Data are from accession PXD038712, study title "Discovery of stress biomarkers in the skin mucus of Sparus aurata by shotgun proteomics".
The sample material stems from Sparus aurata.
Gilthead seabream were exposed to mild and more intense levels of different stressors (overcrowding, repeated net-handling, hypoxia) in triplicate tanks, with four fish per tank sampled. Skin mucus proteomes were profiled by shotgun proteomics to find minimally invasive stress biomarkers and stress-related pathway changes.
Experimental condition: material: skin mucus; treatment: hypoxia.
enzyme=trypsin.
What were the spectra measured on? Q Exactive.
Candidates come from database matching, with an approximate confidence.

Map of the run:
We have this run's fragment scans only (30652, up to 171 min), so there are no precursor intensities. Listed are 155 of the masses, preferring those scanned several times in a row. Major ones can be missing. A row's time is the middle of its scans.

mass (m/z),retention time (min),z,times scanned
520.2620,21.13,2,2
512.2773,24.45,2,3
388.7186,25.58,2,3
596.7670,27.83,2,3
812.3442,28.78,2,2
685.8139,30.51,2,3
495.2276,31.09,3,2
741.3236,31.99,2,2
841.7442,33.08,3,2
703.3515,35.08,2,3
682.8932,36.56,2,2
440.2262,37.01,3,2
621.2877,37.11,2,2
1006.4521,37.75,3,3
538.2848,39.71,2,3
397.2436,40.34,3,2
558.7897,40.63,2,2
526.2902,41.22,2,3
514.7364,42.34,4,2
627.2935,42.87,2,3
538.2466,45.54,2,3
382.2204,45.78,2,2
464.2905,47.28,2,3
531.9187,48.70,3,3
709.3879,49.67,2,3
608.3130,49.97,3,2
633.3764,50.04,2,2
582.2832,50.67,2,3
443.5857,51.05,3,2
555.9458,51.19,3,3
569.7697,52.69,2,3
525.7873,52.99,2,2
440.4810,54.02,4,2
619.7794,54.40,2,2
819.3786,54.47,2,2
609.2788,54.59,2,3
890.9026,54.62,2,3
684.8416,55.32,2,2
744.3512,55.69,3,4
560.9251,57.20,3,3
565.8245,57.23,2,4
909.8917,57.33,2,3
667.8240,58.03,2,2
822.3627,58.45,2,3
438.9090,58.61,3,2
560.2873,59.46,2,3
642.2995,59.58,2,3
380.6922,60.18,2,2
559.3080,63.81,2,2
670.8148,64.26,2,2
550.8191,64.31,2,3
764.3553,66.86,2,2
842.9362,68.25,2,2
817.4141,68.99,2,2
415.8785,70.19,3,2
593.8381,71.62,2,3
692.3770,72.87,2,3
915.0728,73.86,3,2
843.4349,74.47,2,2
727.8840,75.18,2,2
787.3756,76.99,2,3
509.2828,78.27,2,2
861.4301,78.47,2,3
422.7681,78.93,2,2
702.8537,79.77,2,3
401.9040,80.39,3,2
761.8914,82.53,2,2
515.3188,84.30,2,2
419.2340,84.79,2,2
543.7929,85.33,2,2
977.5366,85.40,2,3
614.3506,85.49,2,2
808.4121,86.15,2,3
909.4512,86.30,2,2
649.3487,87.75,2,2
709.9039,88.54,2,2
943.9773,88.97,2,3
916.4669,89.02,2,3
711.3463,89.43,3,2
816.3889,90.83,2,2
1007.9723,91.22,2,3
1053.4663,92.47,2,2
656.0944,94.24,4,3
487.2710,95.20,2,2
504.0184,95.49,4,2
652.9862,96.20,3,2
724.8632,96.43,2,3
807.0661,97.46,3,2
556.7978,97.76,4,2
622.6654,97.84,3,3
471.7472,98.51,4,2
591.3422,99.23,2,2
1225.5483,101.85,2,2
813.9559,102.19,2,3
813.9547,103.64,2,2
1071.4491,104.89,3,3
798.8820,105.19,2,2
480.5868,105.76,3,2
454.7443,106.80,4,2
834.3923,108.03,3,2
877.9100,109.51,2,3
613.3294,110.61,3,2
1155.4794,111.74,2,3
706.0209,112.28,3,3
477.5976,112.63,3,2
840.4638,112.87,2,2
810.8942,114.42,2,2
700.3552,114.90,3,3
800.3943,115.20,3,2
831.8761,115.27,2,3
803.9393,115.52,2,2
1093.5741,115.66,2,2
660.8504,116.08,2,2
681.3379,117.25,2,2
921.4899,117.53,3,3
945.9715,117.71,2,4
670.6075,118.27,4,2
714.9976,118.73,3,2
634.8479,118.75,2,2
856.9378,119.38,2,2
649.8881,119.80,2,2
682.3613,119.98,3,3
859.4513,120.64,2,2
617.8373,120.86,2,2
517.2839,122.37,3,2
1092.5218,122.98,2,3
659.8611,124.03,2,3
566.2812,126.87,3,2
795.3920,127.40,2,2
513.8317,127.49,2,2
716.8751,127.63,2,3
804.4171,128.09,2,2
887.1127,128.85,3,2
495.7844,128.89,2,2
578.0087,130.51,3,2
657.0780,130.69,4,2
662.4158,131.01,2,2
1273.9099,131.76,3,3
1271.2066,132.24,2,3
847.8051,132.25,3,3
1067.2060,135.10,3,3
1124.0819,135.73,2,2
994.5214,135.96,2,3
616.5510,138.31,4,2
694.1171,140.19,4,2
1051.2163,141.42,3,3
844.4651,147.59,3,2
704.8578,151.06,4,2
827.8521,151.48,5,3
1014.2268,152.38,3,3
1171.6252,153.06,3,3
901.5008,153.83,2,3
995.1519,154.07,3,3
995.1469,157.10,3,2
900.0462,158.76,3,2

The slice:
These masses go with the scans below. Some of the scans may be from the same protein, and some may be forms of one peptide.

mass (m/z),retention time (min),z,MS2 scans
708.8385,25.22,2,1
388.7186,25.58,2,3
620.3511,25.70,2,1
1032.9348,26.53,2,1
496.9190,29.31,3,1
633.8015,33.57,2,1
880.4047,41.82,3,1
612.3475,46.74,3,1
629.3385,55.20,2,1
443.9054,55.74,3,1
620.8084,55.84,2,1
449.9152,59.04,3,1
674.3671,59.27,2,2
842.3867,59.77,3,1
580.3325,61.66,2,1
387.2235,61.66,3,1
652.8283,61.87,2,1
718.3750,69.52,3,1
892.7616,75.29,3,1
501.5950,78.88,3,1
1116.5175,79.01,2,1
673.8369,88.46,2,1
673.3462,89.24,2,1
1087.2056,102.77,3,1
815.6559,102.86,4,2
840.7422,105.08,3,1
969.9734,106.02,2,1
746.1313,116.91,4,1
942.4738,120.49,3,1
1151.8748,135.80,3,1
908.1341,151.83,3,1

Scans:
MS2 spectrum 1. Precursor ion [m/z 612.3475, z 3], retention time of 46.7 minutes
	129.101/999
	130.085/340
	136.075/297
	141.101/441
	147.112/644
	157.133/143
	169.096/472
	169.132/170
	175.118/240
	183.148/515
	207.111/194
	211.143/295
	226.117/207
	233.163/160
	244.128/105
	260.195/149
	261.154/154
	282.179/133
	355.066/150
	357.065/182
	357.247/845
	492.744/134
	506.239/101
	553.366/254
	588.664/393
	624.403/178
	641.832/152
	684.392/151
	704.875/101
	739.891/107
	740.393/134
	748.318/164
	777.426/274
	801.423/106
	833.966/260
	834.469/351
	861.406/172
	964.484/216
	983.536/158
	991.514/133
Annotation:
147.112 → y1
260.195 → y2
357.247 → y3
553.366 → y5
624.403 → y6
684.392 → y12^2+
777.426 → y14^2+
833.966 → y15^2+
588.664 → y16^3+
169.096 → b2
282.179 → b3
641.832 → b12^2+
739.891 → b14^2+
129.101 → y1-18
130.085 → y1-17
141.101 → a2
183.148 → PL-28 internal
211.143 → PL internal
244.128 → DK internal
740.393 → b14^2+ M+1
834.469 → y15^2+ M+1
ID: APLADKKEETQAPVPLK [99%]

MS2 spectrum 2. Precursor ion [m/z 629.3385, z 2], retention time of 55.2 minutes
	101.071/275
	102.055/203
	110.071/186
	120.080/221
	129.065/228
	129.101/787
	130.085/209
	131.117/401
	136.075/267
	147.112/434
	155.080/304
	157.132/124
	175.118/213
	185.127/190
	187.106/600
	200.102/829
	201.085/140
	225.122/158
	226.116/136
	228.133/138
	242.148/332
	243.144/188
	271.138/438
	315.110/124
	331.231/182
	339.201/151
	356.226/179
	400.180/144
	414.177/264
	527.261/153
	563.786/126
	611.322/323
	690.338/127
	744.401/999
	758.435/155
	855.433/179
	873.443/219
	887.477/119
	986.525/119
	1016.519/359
Annotation:
147.112 → y1
331.231 → y3
758.435 → y7
887.477 → y8
1016.519 → y9
242.148 → b2
129.101 → y1-18
130.085 → y1-17
563.786 → y10-18^2+
225.122 → b2-17
101.071 → Imm-Q
102.055 → Imm-E
ID: LQEELNEAALK [95%]
Likely interfering peptide: AGAALEPGC(cam)VIAK [z=2] - b2 129.065, b3 200.102, b4 271.138, y7 744.401, y8 873.443, y9 986.525

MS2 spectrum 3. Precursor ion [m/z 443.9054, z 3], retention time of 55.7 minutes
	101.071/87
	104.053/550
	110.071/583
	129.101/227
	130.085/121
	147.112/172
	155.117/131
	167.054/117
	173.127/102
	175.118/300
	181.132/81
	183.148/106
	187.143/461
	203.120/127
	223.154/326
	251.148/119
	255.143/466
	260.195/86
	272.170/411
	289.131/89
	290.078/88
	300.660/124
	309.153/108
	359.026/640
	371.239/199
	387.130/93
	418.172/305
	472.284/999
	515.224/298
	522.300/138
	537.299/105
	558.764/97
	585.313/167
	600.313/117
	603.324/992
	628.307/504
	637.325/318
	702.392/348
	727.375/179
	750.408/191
Annotation:
175.118 → y1
272.170 → y2
371.239 → y3
472.284 → y4
603.324 → y5
702.392 → y6
289.131 → b2
418.172 → b3
515.224 → b4
628.307 → b5
727.375 → b6
255.143 → y2-17
585.313 → y5-18
600.313 → a5
290.078 → C(cam)E internal
387.130 → C(cam)EP internal
104.053 → Imm-M
ID: KC(cam)EPIVMTVPR [99%]

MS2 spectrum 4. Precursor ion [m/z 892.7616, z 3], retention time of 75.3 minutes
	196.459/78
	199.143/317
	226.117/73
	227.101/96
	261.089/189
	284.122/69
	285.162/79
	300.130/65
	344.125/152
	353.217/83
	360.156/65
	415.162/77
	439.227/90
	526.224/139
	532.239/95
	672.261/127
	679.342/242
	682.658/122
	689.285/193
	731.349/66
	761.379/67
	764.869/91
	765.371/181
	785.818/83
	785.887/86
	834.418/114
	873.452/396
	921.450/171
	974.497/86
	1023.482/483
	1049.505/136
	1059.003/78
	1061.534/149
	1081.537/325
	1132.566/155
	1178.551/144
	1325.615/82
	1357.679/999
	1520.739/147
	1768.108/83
Annotation:
439.227 → y3
873.452 → y7
974.497 → y8
1061.534 → y9
1132.566 → y10
1357.679 → y13
679.342 → y13^2+
1520.739 → y14
1023.482 → y19^2+
1059.003 → y20^2+
199.143 → b2
226.117 → PGA internal
227.101 → PE internal
261.089 → ME internal
284.122 → PEG internal
300.130 → GNQ internal
360.156 → VME internal
526.224 → PEGNQ internal
689.285 → PEGNQY internal
ID: VVMETAPEGNQYPGAASTPSHLTYR [90%]

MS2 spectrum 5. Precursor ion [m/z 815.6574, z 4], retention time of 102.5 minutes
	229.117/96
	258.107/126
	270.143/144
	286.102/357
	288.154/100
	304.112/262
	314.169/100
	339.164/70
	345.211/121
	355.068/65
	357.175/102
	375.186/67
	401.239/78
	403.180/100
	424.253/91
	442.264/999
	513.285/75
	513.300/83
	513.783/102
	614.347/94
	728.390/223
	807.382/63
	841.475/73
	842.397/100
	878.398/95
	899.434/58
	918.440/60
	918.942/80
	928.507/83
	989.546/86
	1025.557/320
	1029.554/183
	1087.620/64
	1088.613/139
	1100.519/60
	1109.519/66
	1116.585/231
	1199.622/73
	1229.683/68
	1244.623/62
Annotation:
345.211 → y3
442.264 → y4
513.300 → y5
614.347 → y6
728.390 → y7
841.475 → y8
928.507 → y9
1025.557 → y10
513.285 → y10^2+
1199.622 → y12
304.112 → b3
403.180 → b4
424.253 → y4-18
286.102 → b3-18
1109.519 → b20-17^2+
375.186 → a4
229.117 → EV internal
258.107 → EQ internal
270.143 → TAP internal
339.164 → VEQ-18 internal
357.175 → VEQ internal
ID: SSEVEQLSQSEDHLHLLQSSPSLNTAPPTK [90%]

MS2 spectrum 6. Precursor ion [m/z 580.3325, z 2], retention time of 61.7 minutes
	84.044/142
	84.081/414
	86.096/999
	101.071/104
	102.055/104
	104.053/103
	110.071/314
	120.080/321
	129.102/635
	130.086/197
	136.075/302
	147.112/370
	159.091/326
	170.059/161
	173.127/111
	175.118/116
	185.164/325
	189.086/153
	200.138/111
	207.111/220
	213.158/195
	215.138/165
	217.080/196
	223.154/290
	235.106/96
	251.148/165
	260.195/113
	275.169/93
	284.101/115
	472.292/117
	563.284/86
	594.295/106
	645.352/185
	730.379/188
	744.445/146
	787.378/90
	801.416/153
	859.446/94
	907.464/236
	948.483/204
Annotation:
147.112 → y1
260.195 → y2
744.445 → y6
472.292 → y8^2+
217.080 → b2
787.378 → b7
129.102 → y1-18
130.086 → y1-17
189.086 → a2
84.044 → Imm-E-18
84.081 → Imm-K-17
86.096 → Imm-L/I
102.055 → Imm-E
ID: SEAKLEEILK [99%]

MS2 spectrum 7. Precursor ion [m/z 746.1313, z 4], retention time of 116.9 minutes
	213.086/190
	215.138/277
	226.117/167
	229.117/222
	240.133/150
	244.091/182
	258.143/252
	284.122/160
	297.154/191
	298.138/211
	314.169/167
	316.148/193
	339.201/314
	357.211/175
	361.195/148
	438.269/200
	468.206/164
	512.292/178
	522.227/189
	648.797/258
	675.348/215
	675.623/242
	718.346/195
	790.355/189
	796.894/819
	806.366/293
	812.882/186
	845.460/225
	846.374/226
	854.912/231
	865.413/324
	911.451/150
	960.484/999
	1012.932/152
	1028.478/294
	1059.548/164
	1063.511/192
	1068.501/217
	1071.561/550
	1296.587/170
Annotation:
1071.561 → y10
796.894 → y15^2+
512.292 → b4
675.348 → b5
845.460 → b7
960.484 → b8
1059.548 → b9
298.138 → DVT-18 internal
314.169 → VDV internal
316.148 → DVT internal
438.269 → PNLI internal
522.227 → PDTAH internal
ID: RVQQYAVDVTLDPDTAHPNLILSDDGK at M+1 [90%]

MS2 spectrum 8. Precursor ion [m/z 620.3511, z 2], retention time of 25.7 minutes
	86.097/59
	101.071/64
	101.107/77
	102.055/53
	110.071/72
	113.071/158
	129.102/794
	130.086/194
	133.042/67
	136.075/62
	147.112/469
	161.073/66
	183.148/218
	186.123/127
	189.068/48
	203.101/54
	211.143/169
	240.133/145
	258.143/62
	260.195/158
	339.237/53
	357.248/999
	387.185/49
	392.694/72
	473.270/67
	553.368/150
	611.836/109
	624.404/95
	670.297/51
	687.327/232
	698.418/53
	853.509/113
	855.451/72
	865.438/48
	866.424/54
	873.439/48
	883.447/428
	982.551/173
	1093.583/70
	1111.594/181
Relative to scan 1, this peptide measures about 595.33 Da lighter. Recurring here: that scan's y1, y2, y3, y5 and y6.
Annotation:
147.112 → y1
260.195 → y2
357.248 → y3
553.368 → y5
624.404 → y6
853.509 → y8
982.551 → y9
1111.594 → y10
258.143 → b2
387.185 → b3
687.327 → b6
392.694 → b7^2+
883.447 → b8
1093.583 → b10
129.102 → y1-18
130.086 → y1-17
339.237 → y3-18
240.133 → b2-18
670.297 → b6-17
865.438 → b8-18
866.424 → b8-17
101.107 → a1
855.451 → a8
611.836 → parent-17^2+
183.148 → PL-28 internal
211.143 → PL internal
86.097 → Imm-L/I
101.071 → Imm-Q
102.055 → Imm-E
ID: KEETQAPVPLK [99%]

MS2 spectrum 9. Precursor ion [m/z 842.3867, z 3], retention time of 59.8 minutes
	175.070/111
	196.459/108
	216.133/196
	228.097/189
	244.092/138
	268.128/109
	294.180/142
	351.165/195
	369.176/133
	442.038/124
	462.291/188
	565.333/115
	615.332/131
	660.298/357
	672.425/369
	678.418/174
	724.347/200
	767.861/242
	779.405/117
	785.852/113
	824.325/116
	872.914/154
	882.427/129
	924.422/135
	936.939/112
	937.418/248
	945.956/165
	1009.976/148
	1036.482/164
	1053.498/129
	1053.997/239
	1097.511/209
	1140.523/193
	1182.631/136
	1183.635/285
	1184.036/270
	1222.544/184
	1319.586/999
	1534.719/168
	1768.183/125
Annotation:
369.176 → y7^2+
937.418 → y9
1036.482 → y10
1222.544 → y12
1319.586 → y13
660.298 → y13^2+
724.347 → y14^2+
1534.719 → y15
767.861 → y15^2+
1009.976 → y19^2+
1053.498 → y20^2+
1140.523 → y22^2+
1184.036 → y23^2+
872.914 → y17-17^2+
936.939 → y18-17^2+
228.097 → b3-18
175.070 → SS internal
216.133 → SK internal
1053.997 → y20^2+ M+1
ID: ASSSSSEQQVSKPGEVPCDICTGTK [90%]

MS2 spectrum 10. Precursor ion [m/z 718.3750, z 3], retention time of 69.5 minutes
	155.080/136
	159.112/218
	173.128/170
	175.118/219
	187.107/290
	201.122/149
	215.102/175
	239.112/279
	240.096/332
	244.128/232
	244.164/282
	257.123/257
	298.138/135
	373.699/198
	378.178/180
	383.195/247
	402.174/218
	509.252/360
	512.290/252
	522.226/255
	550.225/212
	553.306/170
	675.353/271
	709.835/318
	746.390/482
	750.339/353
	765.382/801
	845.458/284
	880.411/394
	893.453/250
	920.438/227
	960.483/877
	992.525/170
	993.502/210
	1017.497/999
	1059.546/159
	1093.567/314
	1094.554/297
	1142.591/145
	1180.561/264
Annotation:
244.164 → y2
553.306 → y5
765.382 → y7
383.195 → y7^2+
880.411 → y8
993.502 → y9
512.290 → b4
675.353 → b5
746.390 → b6
373.699 → b6^2+
845.458 → b7
960.483 → b8
1059.546 → b9
1142.591 → b10-18
173.128 → VT-28 internal
187.107 → VD-28 internal
201.122 → VT internal
215.102 → VD internal
257.123 → QQ internal
522.226 → PDTAH internal
ID: RVQQYAVDVTLDPDTAHPK [90%]

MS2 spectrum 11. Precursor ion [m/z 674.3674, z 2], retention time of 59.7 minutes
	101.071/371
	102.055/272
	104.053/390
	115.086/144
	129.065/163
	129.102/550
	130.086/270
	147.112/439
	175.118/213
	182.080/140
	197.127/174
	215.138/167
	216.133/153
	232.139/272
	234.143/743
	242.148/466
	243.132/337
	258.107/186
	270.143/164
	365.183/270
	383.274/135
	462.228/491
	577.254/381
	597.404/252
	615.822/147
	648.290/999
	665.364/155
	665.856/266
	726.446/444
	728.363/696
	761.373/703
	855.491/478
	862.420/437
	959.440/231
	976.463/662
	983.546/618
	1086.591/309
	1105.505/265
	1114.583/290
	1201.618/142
Annotation:
147.112 → y1
234.143 → y2
365.183 → y3
383.274 → b3
597.404 → b5
726.446 → b6
855.491 → b7
983.546 → b8
1114.583 → b9
1201.618 → b10
129.102 → y1-18
130.086 → y1-17
216.133 → y2-18
1086.591 → a9
665.364 → parent-18^2+
665.856 → parent-17^2+
101.071 → Imm-Q
102.055 → Imm-E
104.053 → Imm-M
ID: RIITLEEQMSK [99%]
Likely interfering peptide: GALENTLADTEGR [z=2] - b2 129.065, y1 175.118, y2 232.139, b3 242.148, y4 462.228, y5 577.254, y6 648.290, y7 761.373, y8 862.420, y9 976.463, y10 1105.505

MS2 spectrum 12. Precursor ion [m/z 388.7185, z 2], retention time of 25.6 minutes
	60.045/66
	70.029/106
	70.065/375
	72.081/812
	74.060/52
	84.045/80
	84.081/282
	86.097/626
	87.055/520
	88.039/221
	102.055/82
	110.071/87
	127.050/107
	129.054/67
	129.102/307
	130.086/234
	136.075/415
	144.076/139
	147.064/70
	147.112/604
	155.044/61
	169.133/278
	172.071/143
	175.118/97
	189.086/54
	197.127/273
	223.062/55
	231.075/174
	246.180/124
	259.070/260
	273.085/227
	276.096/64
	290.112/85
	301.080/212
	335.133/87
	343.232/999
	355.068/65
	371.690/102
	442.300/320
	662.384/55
Annotation:
147.112 → y1
246.180 → y2
343.232 → y3
442.300 → y4
662.384 → y6
172.071 → b2
335.133 → b3
129.102 → y1-18
130.086 → y1-17
155.044 → b2-17
87.055 → a1
144.076 → a2
169.133 → VP-28 internal
197.127 → VP internal
70.065 → Imm-P
72.081 → Imm-V
84.081 → Imm-K-17
136.075 → Imm-Y
ID: NGYVPVK [99%]

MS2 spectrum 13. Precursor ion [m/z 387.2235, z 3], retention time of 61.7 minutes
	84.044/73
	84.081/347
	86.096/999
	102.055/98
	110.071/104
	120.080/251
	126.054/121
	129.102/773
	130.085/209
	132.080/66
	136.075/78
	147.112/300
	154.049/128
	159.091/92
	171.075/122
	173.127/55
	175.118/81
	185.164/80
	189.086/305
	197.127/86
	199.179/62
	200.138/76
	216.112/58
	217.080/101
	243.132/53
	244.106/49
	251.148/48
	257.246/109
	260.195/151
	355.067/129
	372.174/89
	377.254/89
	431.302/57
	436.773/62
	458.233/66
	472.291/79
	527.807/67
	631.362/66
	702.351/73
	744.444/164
Same neutral mass as scan 6, at another charge and at about the same time. Shared peaks include that scan's b2, y1, y2, y6 and y8^2+.
Annotation:
147.112 → y1
260.195 → y2
631.362 → y5
744.444 → y6
436.773 → y7^2+
472.291 → y8^2+
217.080 → b2
129.102 → y1-18
130.085 → y1-17
527.807 → y9-18^2+
189.086 → a2
200.138 → AK internal
243.132 → LE internal
372.174 → LEE internal
84.044 → Imm-E-18
84.081 → Imm-K-17
86.096 → Imm-L/I
102.055 → Imm-E
ID: SEAKLEEILK [99%]

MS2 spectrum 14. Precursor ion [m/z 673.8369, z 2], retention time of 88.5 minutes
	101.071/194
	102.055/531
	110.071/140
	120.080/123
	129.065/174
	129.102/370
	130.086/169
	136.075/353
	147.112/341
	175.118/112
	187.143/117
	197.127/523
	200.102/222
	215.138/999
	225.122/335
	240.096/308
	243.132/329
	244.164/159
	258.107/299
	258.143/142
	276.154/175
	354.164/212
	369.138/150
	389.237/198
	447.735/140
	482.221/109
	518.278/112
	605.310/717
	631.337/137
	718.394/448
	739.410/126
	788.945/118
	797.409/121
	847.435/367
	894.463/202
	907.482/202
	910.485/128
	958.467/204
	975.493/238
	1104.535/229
Annotation:
147.112 → y1
276.154 → y2
389.237 → y3
518.278 → y4
605.310 → y5
718.394 → y6
847.435 → y7
975.493 → y8
1104.535 → y9
243.132 → b2
129.102 → y1-18
130.086 → y1-17
258.143 → y2-18
958.467 → y8-17
225.122 → b2-18
354.164 → b3-18
482.221 → b4-18
102.055 → a1
215.138 → a2
240.096 → EQ-18 internal
258.107 → EQ internal
101.071 → Imm-Q
ID: ELEQEISELEK [99%]

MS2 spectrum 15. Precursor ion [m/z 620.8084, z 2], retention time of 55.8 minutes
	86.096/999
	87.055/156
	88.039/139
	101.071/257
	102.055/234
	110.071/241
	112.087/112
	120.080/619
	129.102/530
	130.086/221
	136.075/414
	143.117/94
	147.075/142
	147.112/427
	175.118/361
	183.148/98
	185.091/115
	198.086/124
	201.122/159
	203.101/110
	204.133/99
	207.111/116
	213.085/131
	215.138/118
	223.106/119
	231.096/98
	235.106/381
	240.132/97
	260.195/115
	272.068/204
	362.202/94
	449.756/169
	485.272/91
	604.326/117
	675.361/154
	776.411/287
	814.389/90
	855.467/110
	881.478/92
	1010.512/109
Annotation:
147.112 → y1
362.202 → y3
604.326 → y5
675.361 → y6
776.411 → y7
1010.512 → y9
231.096 → b2
129.102 → y1-18
130.086 → y1-17
213.085 → b2-18
102.055 → a1
203.101 → a2
207.111 → SF-28 internal
235.106 → SF internal
86.096 → Imm-L/I
87.055 → Imm-N
120.080 → Imm-F
ID: ETSFTAELNTK [99%]

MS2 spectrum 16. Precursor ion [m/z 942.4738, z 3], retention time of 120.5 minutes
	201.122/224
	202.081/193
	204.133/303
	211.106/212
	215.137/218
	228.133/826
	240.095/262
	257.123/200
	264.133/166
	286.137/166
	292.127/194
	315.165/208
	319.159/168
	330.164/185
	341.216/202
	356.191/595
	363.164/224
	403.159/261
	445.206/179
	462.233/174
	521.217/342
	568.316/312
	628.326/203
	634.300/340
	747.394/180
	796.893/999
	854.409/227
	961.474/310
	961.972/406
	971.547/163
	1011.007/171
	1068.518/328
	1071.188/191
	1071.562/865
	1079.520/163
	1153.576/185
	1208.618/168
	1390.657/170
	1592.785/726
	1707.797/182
Annotation:
204.133 → y2
319.159 → y3
521.217 → y5
634.300 → y6
1071.562 → y10
1208.618 → y11
1592.785 → y15
796.893 → y15^2+
1707.797 → y16
854.409 → y16^2+
961.474 → y18^2+
1011.007 → y19^2+
1068.518 → y20^2+
1153.576 → y22^2+
228.133 → b2
356.191 → b3
211.106 → b2-17
201.122 → VT internal
215.137 → TL internal
257.123 → QQ internal
264.133 → QY-28 internal
286.137 → AVD internal
292.127 → QY internal
330.164 → TLD internal
341.216 → NLI internal
363.164 → QYA internal
462.233 → QYAV internal
961.972 → y18^2+ M+1
ID: VQQYAVDVTLDPDTAHPNLILSDDGK at M+1 [90%]

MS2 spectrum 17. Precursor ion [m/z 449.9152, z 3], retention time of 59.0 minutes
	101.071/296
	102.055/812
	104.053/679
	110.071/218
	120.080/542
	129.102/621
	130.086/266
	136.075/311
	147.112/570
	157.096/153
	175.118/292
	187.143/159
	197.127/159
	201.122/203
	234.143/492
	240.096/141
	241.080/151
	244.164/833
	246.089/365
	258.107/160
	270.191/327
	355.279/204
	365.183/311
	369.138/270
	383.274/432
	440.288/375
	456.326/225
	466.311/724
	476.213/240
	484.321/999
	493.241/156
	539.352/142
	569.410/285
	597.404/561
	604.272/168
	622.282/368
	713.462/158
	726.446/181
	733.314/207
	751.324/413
The same neutral mass as scan 11, at another charge. Shared peaks include scan 11's b3, b5, b6, y1, y2 and y3.
Annotation:
147.112 → y1
234.143 → y2
365.183 → y3
493.241 → y4
622.282 → y5
751.324 → y6
270.191 → b2
383.274 → b3
484.321 → b4
597.404 → b5
726.446 → b6
129.102 → y1-18
130.086 → y1-17
476.213 → y4-17
604.272 → y5-18
733.314 → y6-18
466.311 → b4-18
355.279 → a3
456.326 → a4
569.410 → a5
240.096 → EQ-18 internal
258.107 → EQ internal
101.071 → Imm-Q
102.055 → Imm-E
104.053 → Imm-M
ID: RIITLEEQMSK [99%]

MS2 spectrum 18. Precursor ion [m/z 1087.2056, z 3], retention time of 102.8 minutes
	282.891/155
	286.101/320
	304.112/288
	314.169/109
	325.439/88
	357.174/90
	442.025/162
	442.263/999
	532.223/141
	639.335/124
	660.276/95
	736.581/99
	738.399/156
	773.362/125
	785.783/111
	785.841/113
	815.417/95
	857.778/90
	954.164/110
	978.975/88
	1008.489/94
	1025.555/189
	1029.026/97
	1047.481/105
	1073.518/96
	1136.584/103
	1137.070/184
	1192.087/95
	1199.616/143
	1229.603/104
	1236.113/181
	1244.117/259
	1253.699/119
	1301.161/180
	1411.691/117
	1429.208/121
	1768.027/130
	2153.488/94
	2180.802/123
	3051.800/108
Same neutral mass as scan 5, in a different charge state and at about the same time. The peaks in common include scan 5's b3, y4, y10 and y12.
Annotation:
442.263 → y4
1025.555 → y10
1199.616 → y12
1244.117 → y23^2+
1429.208 → y26^2+
304.112 → b3
532.223 → b5
660.276 → b6
773.362 → b7
1192.087 → y22-17^2+
286.101 → b3-18
357.174 → VEQ internal
ID: SSEVEQLSQSEDHLHLLQSSPSLNTAPPTK [90%]

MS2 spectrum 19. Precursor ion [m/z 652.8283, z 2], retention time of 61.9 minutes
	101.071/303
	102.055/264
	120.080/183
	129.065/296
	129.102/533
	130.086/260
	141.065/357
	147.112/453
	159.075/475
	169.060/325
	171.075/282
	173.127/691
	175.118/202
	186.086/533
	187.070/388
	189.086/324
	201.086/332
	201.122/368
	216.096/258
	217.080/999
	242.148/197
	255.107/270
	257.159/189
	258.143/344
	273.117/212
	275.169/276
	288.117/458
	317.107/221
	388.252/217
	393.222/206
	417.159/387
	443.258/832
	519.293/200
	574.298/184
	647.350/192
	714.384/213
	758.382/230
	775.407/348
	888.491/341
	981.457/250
Annotation:
147.112 → y1
275.169 → y2
388.252 → y3
519.293 → y4
647.350 → y5
775.407 → y6
888.491 → y7
217.080 → b2
288.117 → b3
417.159 → b4
129.102 → y1-18
130.086 → y1-17
257.159 → y2-18
258.143 → y2-17
758.382 → y6-17
189.086 → a2
101.071 → Imm-Q
102.055 → Imm-E
ID: TDAEIQQMIQK [99%]

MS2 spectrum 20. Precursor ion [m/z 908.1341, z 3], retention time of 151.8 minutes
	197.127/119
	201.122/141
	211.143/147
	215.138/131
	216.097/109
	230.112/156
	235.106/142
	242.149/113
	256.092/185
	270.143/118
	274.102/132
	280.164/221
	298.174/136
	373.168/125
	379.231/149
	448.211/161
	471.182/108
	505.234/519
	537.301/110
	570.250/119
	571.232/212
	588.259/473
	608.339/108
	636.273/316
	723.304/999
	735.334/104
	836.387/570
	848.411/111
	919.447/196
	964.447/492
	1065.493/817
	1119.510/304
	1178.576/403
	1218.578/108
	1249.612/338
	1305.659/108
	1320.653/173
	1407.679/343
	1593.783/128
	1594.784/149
Annotation:
448.211 → y4
505.234 → y5
636.273 → y6
723.304 → y7
836.387 → y8
964.447 → y9
1065.493 → y10
1178.576 → y11
1249.612 → y12
1320.653 → y13
1407.679 → y14
1593.783 → y16
274.102 → b3
588.259 → b6
848.411 → b8
919.447 → b9
216.097 → y4-17^2+
256.092 → b3-18
471.182 → b5-18
570.250 → b6-18
571.232 → b6-17
197.127 → LT-18 internal
201.122 → IS internal
211.143 → PI internal
215.138 → LT internal
230.112 → TQ internal
242.149 → QL internal
280.164 → PIS-18 internal
298.174 → PIS internal
1594.784 → y16 M+1
ID: DSATNVFLAPISVSAALTQLSMGGSER [90%]

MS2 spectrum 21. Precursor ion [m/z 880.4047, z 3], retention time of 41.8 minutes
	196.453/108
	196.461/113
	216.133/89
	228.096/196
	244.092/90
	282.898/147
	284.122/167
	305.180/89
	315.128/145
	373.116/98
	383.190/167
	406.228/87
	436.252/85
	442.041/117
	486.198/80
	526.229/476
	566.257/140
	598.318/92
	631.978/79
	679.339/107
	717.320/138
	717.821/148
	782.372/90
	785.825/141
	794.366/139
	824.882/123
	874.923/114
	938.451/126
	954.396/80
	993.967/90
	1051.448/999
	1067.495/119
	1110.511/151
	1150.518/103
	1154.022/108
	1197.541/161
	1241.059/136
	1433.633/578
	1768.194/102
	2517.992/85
Against scan 9, this peptide measures about 114.05 Da heavier. Moved by the same mass, divided by the ion's charge: that scan's y10 to 1150.518, y13 to 1433.633, y13^2+ to 717.320, y15^2+ to 824.882, y20^2+ to 1110.511.
Annotation:
305.180 → y3
406.228 → y4
566.257 → y5
679.339 → y6
794.366 → y7
954.396 → y8
1051.448 → y9
526.229 → y9^2+
1150.518 → y10
1433.633 → y13
717.320 → y13^2+
824.882 → y15^2+
938.451 → y17^2+
1110.511 → y20^2+
1154.022 → y21^2+
1197.541 → y22^2+
1241.059 → y23^2+
993.967 → y18-17^2+
228.096 → b3-18
315.128 → b4-18
216.133 → SK internal
284.122 → PGE internal
373.116 → PC(cam)D internal
383.190 → PGEV internal
486.198 → EVPC(cam) internal
717.821 → y13^2+ M+1
ID: ASSSSSEQQVSKPGEVPC(cam)DIC(cam)TGTK [99%]

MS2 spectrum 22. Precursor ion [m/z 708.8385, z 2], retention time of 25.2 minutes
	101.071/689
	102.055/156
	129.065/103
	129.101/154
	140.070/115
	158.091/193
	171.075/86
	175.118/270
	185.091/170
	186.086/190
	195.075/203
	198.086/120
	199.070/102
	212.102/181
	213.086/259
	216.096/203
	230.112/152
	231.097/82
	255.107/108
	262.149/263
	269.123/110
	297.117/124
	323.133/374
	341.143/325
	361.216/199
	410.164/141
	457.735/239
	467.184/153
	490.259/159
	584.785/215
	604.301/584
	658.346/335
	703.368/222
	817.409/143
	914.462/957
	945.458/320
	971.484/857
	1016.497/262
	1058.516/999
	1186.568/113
Annotation:
175.118 → y1
262.149 → y2
361.216 → y3
490.259 → y4
604.301 → y5
703.368 → y6
817.409 → y7
914.462 → y8
457.735 → y8^2+
971.484 → y9
1058.516 → y10
1186.568 → y11
231.097 → b2
158.091 → y1-17
584.785 → y11-18^2+
213.086 → b2-18
341.143 → b3-18
102.055 → a1
198.086 → QS-18 internal
212.102 → PN internal
216.096 → QS internal
230.112 → TQ internal
269.123 → GPN internal
101.071 → Imm-Q
ID: ETQSGPNVNEVSR [99%]

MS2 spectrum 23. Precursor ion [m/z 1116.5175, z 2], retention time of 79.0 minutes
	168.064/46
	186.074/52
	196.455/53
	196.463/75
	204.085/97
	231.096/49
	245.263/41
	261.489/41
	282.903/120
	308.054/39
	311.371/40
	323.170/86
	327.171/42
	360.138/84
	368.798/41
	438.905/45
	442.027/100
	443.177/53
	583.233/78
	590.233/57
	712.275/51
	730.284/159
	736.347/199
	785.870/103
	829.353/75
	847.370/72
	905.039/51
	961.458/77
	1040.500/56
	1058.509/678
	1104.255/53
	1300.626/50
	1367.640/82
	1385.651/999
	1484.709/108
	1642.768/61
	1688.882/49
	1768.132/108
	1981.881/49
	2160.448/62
Annotation:
736.347 → y6
961.458 → y8
1058.509 → y9
1385.651 → y12
1484.709 → y13
231.096 → b2
590.233 → b5
847.370 → b8
1040.500 → y9-18
1367.640 → y12-18
443.177 → b4-18
730.284 → b7-18
829.353 → b8-18
323.170 → PPQ internal
360.138 → TEE internal
ID: ETTEESAVPTEPPQPSEFEK [90%]

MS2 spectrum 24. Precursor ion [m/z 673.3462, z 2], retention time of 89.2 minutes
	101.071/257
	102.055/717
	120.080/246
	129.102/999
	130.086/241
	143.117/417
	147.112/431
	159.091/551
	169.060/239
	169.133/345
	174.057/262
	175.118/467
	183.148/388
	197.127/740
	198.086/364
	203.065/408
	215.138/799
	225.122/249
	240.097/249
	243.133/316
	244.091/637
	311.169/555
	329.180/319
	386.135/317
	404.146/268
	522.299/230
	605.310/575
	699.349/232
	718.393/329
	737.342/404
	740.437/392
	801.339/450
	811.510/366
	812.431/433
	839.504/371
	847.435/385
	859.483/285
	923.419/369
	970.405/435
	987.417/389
Annotation:
147.112 → y1
605.310 → y5
718.393 → y6
847.435 → y7
129.102 → y1-18
130.086 → y1-17
225.122 → b2-17
101.071 → a1
102.055 → Imm-E
ID: QLEQEISELEK [90%]

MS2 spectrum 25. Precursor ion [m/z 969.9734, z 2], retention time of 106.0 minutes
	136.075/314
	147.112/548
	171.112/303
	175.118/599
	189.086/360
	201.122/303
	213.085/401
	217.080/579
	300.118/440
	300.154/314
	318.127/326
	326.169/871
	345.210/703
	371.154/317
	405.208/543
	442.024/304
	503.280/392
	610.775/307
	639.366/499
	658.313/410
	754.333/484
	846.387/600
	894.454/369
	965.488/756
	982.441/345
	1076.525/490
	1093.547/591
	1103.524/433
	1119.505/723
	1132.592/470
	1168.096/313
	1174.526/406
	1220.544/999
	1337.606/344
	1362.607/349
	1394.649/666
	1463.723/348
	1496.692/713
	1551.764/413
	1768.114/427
Annotation:
147.112 → y1
345.210 → y3
503.280 → y5
894.454 → y8
965.488 → y9
1093.547 → y10
1463.723 → y13
217.080 → b2
318.127 → b3
846.387 → b8
1076.525 → y10-17
300.118 → b3-18
371.154 → b4-18
189.086 → a2
300.154 → TPT internal
136.075 → Imm-Y
ID: SETASEQLQAYLDGTPTK [90%]

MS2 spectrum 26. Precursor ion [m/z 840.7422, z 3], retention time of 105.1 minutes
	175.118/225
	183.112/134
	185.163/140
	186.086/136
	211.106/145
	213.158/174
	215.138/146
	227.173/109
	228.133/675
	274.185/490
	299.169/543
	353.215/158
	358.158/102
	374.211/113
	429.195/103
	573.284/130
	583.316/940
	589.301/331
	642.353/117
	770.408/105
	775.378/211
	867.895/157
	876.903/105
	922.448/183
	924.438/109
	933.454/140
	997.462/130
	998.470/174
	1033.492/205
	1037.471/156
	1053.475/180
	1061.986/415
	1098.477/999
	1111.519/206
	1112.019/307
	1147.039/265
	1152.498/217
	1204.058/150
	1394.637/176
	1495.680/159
Annotation:
175.118 → y1
374.211 → y3
589.301 → y5
775.378 → y6
922.448 → y7
1037.471 → y8
1152.498 → y9
1394.637 → y11
1495.680 → y12
997.462 → y16^2+
1061.986 → y17^2+
1111.519 → y18^2+
1147.039 → y19^2+
1204.058 → y20^2+
228.133 → b2
299.169 → b3
867.895 → y14-17^2+
924.438 → y15-17^2+
1053.475 → y17-17^2+
211.106 → b2-17
186.086 → NA internal
358.158 → VEE internal
429.195 → AVEE internal
1112.019 → y18^2+ M+1
ID: INAVEEIQQTNKDDFWSQAQR [99%]

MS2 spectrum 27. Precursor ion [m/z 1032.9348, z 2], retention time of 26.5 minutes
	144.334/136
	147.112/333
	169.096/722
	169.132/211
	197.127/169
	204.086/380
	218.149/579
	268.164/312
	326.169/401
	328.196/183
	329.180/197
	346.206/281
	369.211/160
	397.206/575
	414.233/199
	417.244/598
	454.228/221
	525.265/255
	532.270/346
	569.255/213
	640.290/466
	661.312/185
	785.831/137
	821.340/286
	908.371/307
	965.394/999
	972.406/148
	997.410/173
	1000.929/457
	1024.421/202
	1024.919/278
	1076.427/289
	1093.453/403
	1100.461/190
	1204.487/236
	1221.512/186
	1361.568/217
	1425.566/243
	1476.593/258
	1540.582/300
Annotation: none made
ID: not identified

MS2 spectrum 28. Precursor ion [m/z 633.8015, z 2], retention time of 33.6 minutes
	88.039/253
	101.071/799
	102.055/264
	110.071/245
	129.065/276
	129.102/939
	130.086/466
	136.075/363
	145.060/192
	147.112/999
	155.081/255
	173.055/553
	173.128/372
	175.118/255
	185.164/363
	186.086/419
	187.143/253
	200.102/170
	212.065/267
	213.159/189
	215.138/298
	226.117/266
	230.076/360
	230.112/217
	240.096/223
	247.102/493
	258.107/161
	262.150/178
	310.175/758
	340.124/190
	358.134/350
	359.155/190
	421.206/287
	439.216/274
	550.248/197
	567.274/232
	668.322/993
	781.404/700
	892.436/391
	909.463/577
Annotation:
147.112 → y1
310.175 → y2
439.216 → y3
567.274 → y4
668.322 → y5
781.404 → y6
909.463 → y7
173.055 → b2
230.076 → b3
358.134 → b4
129.102 → y1-18
130.086 → y1-17
421.206 → y3-18
550.248 → y4-17
892.436 → y7-17
212.065 → b3-18
340.124 → b4-18
88.039 → a1
145.060 → a2
186.086 → GQ internal
187.143 → LT-28 internal
215.138 → LT internal
230.112 → TQ internal
240.096 → QE-18 internal
258.107 → QE internal
359.155 → TQE internal
101.071 → Imm-Q
102.055 → Imm-E
136.075 → Imm-Y
ID: DGGQQLTQEYK [99%]

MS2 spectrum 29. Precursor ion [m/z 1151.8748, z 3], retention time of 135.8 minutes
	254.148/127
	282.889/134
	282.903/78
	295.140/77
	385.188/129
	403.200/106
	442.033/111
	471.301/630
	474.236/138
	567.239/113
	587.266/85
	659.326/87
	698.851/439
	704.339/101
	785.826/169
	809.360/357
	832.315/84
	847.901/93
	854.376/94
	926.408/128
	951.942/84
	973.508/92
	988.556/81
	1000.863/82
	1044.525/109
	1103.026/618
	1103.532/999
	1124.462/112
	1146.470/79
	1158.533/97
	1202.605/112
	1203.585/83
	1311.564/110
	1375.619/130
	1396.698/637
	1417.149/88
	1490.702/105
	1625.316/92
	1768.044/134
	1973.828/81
Annotation:
471.301 → y4
1044.525 → y9
1202.605 → y11
1396.698 → y13
698.851 → y13^2+
1103.026 → y21^2+
1375.619 → y26^2+
1490.702 → y28^2+
403.200 → b4
474.236 → b5
704.339 → b7
1158.533 → y22-18^2+
254.148 → b3-18
385.188 → b4-18
587.266 → b6-18
567.239 → PPAADD internal
1103.532 → y21^2+ M+1
ID: ASLMAMVTEDAEPPAADDELPPGTEELSDPAKR [90%]

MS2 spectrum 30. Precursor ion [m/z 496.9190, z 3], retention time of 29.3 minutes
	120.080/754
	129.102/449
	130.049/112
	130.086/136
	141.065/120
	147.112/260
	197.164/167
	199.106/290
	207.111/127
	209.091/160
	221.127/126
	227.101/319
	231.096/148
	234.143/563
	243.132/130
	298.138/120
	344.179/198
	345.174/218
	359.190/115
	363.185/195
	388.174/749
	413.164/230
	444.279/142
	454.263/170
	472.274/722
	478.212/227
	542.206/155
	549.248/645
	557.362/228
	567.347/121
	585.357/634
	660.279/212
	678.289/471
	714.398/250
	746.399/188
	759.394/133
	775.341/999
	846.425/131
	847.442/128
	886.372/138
Annotation:
147.112 → y1
234.143 → y2
363.185 → y3
478.212 → y4
549.248 → y5
678.289 → y6
775.341 → y7
388.174 → y7^2+
359.190 → b3
472.274 → b4
585.357 → b5
714.398 → b6
129.102 → y1-18
130.086 → y1-17
345.174 → y3-18
231.096 → y4-17^2+
660.279 → y6-18
886.372 → y8-18
454.263 → b4-18
567.347 → b5-18
444.279 → a4
557.362 → a5
199.106 → EP-28 internal
209.091 → EP-18 internal
227.101 → EP internal
243.132 → EL internal
298.138 → PEA internal
344.179 → TEL internal
413.164 → PEAD internal
542.206 → PEADE internal
ID: KTELIEPEADESK [99%]

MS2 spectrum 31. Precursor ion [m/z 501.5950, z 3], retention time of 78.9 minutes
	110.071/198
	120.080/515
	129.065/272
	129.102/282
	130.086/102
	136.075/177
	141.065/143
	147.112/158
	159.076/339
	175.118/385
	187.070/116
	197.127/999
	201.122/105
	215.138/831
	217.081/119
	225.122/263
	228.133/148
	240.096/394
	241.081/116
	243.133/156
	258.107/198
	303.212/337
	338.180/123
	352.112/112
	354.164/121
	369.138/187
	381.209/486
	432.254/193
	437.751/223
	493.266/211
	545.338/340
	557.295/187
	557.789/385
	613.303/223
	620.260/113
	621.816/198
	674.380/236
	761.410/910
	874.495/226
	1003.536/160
Relative to scan 14, this peptide measures about 156.10 Da heavier. Recurring here: that scan's b2. Moved by the same mass: scan 14's y1 to 303.212 (y2 here), y2 to 432.254 (y3 here), y3 to 545.338 (y4 here), y4 to 674.380 (y5 here), y5 to 761.410 (y6 here).
Annotation:
175.118 → y1
303.212 → y2
432.254 → y3
545.338 → y4
674.380 → y5
761.410 → y6
381.209 → y6^2+
874.495 → y7
437.751 → y7^2+
1003.536 → y8
243.133 → b2
493.266 → y8-18^2+
557.295 → y9-18^2+
557.789 → y9-17^2+
621.816 → y10-18^2+
225.122 → b2-18
354.164 → b3-18
215.138 → a2
201.122 → IS internal
217.081 → SE internal
240.096 → EQ-18 internal
258.107 → EQ internal
ID: ELEQEISELEKR [99%]

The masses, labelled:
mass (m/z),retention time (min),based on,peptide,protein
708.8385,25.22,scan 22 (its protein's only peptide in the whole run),ETQSGPNVNEVSR,Zgc:123217 (A0A671YES1) (rests on one peptide)
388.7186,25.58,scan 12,NGYVPVK,CORO1C
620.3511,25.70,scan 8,KEETQAPVPLK,SERBP1
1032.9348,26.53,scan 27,unknown,-
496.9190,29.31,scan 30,KTELIEPEADESK,SERBP1
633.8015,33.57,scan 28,DGGQQLTQEYK,GSTZ1
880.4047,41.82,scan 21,ASSSSSEQQVSKPGEVPC(cam)DIC(cam)TGTK,a variant or close relative of E3 ubiquitin-protein ligase TRIM39-like (A0A671UEK1)
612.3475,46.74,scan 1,APLADKKEETQAPVPLK,SERBP1
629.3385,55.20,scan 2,LQEELNEAALK,GOLGA4
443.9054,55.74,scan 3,KC(cam)EPIVMTVPR,CORO1C
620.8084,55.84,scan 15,ETSFTAELNTK,GOLGA4
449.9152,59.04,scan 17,RIITLEEQMSK,CORO1C
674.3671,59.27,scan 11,RIITLEEQMSK,CORO1C
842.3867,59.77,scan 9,ASSSSSEQQVSKPGEVPCDICTGTK,a variant or close relative of E3 ubiquitin-protein ligase TRIM39-like (A0A671UEK1)
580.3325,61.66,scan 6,SEAKLEEILK,CORO1C
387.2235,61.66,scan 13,SEAKLEEILK,CORO1C
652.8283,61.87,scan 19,TDAEIQQMIQK,E3 ubiquitin-protein ligase TRIM39-like (A0A671UEK1)
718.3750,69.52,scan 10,RVQQYAVDVTLDPDTAHPK,a variant or close relative of E3 ubiquitin-protein ligase TRIM39-like (A0A671UEK1)
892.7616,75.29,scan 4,VVMETAPEGNQYPGAASTPSHLTYR,serpinf1
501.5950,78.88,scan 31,ELEQEISELEKR,E3 ubiquitin-protein ligase TRIM39-like (A0A671UEK1)
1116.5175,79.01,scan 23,ETTEESAVPTEPPQPSEFEK,PRPF39
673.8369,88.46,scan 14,ELEQEISELEK,E3 ubiquitin-protein ligase TRIM39-like (A0A671UEK1)
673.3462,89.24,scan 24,QLEQEISELEK,a variant or close relative of E3 ubiquitin-protein ligase TRIM39-like (A0A671UEK1)
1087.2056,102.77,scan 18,SSEVEQLSQSEDHLHLLQSSPSLNTAPPTK,a variant or close relative of E3 ubiquitin-protein ligase TRIM39-like (A0A671UEK1)
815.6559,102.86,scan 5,SSEVEQLSQSEDHLHLLQSSPSLNTAPPTK,a variant or close relative of E3 ubiquitin-protein ligase TRIM39-like (A0A671UEK1)
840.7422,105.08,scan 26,INAVEEIQQTNKDDFWSQAQR,Drebrin-like a (A0A671VT34)
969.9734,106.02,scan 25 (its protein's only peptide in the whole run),SETASEQLQAYLDGTPTK,THAP12 (rests on one peptide)
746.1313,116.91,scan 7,RVQQYAVDVTLDPDTAHPNLILSDDGK at M+1,-
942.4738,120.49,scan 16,VQQYAVDVTLDPDTAHPNLILSDDGK at M+1,a variant or close relative of E3 ubiquitin-protein ligase TRIM39-like (A0A671UEK1)
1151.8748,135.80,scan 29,ASLMAMVTEDAEPPAADDELPPGTEELSDPAKR,PRPF39
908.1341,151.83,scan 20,DSATNVFLAPISVSAALTQLSMGGSER,serpinf1

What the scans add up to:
- Scans 1, 8 and 30: 3 peptides of SERPINE1 mRNA binding protein 1a (SERBP1, A0A671W122). These scans cover residues 67-83 and 303-315 of its 406 residues.
- Scans 2 and 15: 2 peptides of Golgin A4 (GOLGA4, A0A671YR02). These scans cover residues 915-925 and 1123-1133 of its 2044 residues.
- Scans 3, 6, 11, 12, 13 and 17: 4 peptides of Coronin (CORO1C, A0A671X2Y6). These scans cover residues 1043-1053, 1093-1099, 1137-1146 and 1161-1171 of its 1174 residues.
- Scans 4 and 20: 2 peptides of Serpin domain-containing protein (serpinf1, A0A671VCP1). These scans cover residues 63-89 and 349-373 of its 404 residues.
- Scans 5, 9, 10, 14, 16, 18, 19, 21, 24 and 31: 8 peptides of E3 ubiquitin-protein ligase TRIM39-like (LOC115586077, A0A671UEK1) or of its close relatives.
- Scans 23 and 29: 2 peptides of Pre-mRNA-processing factor 39 (PRPF39, A0A671YNW2). These scans cover residues 173-192 and 384-416 of its 795 residues.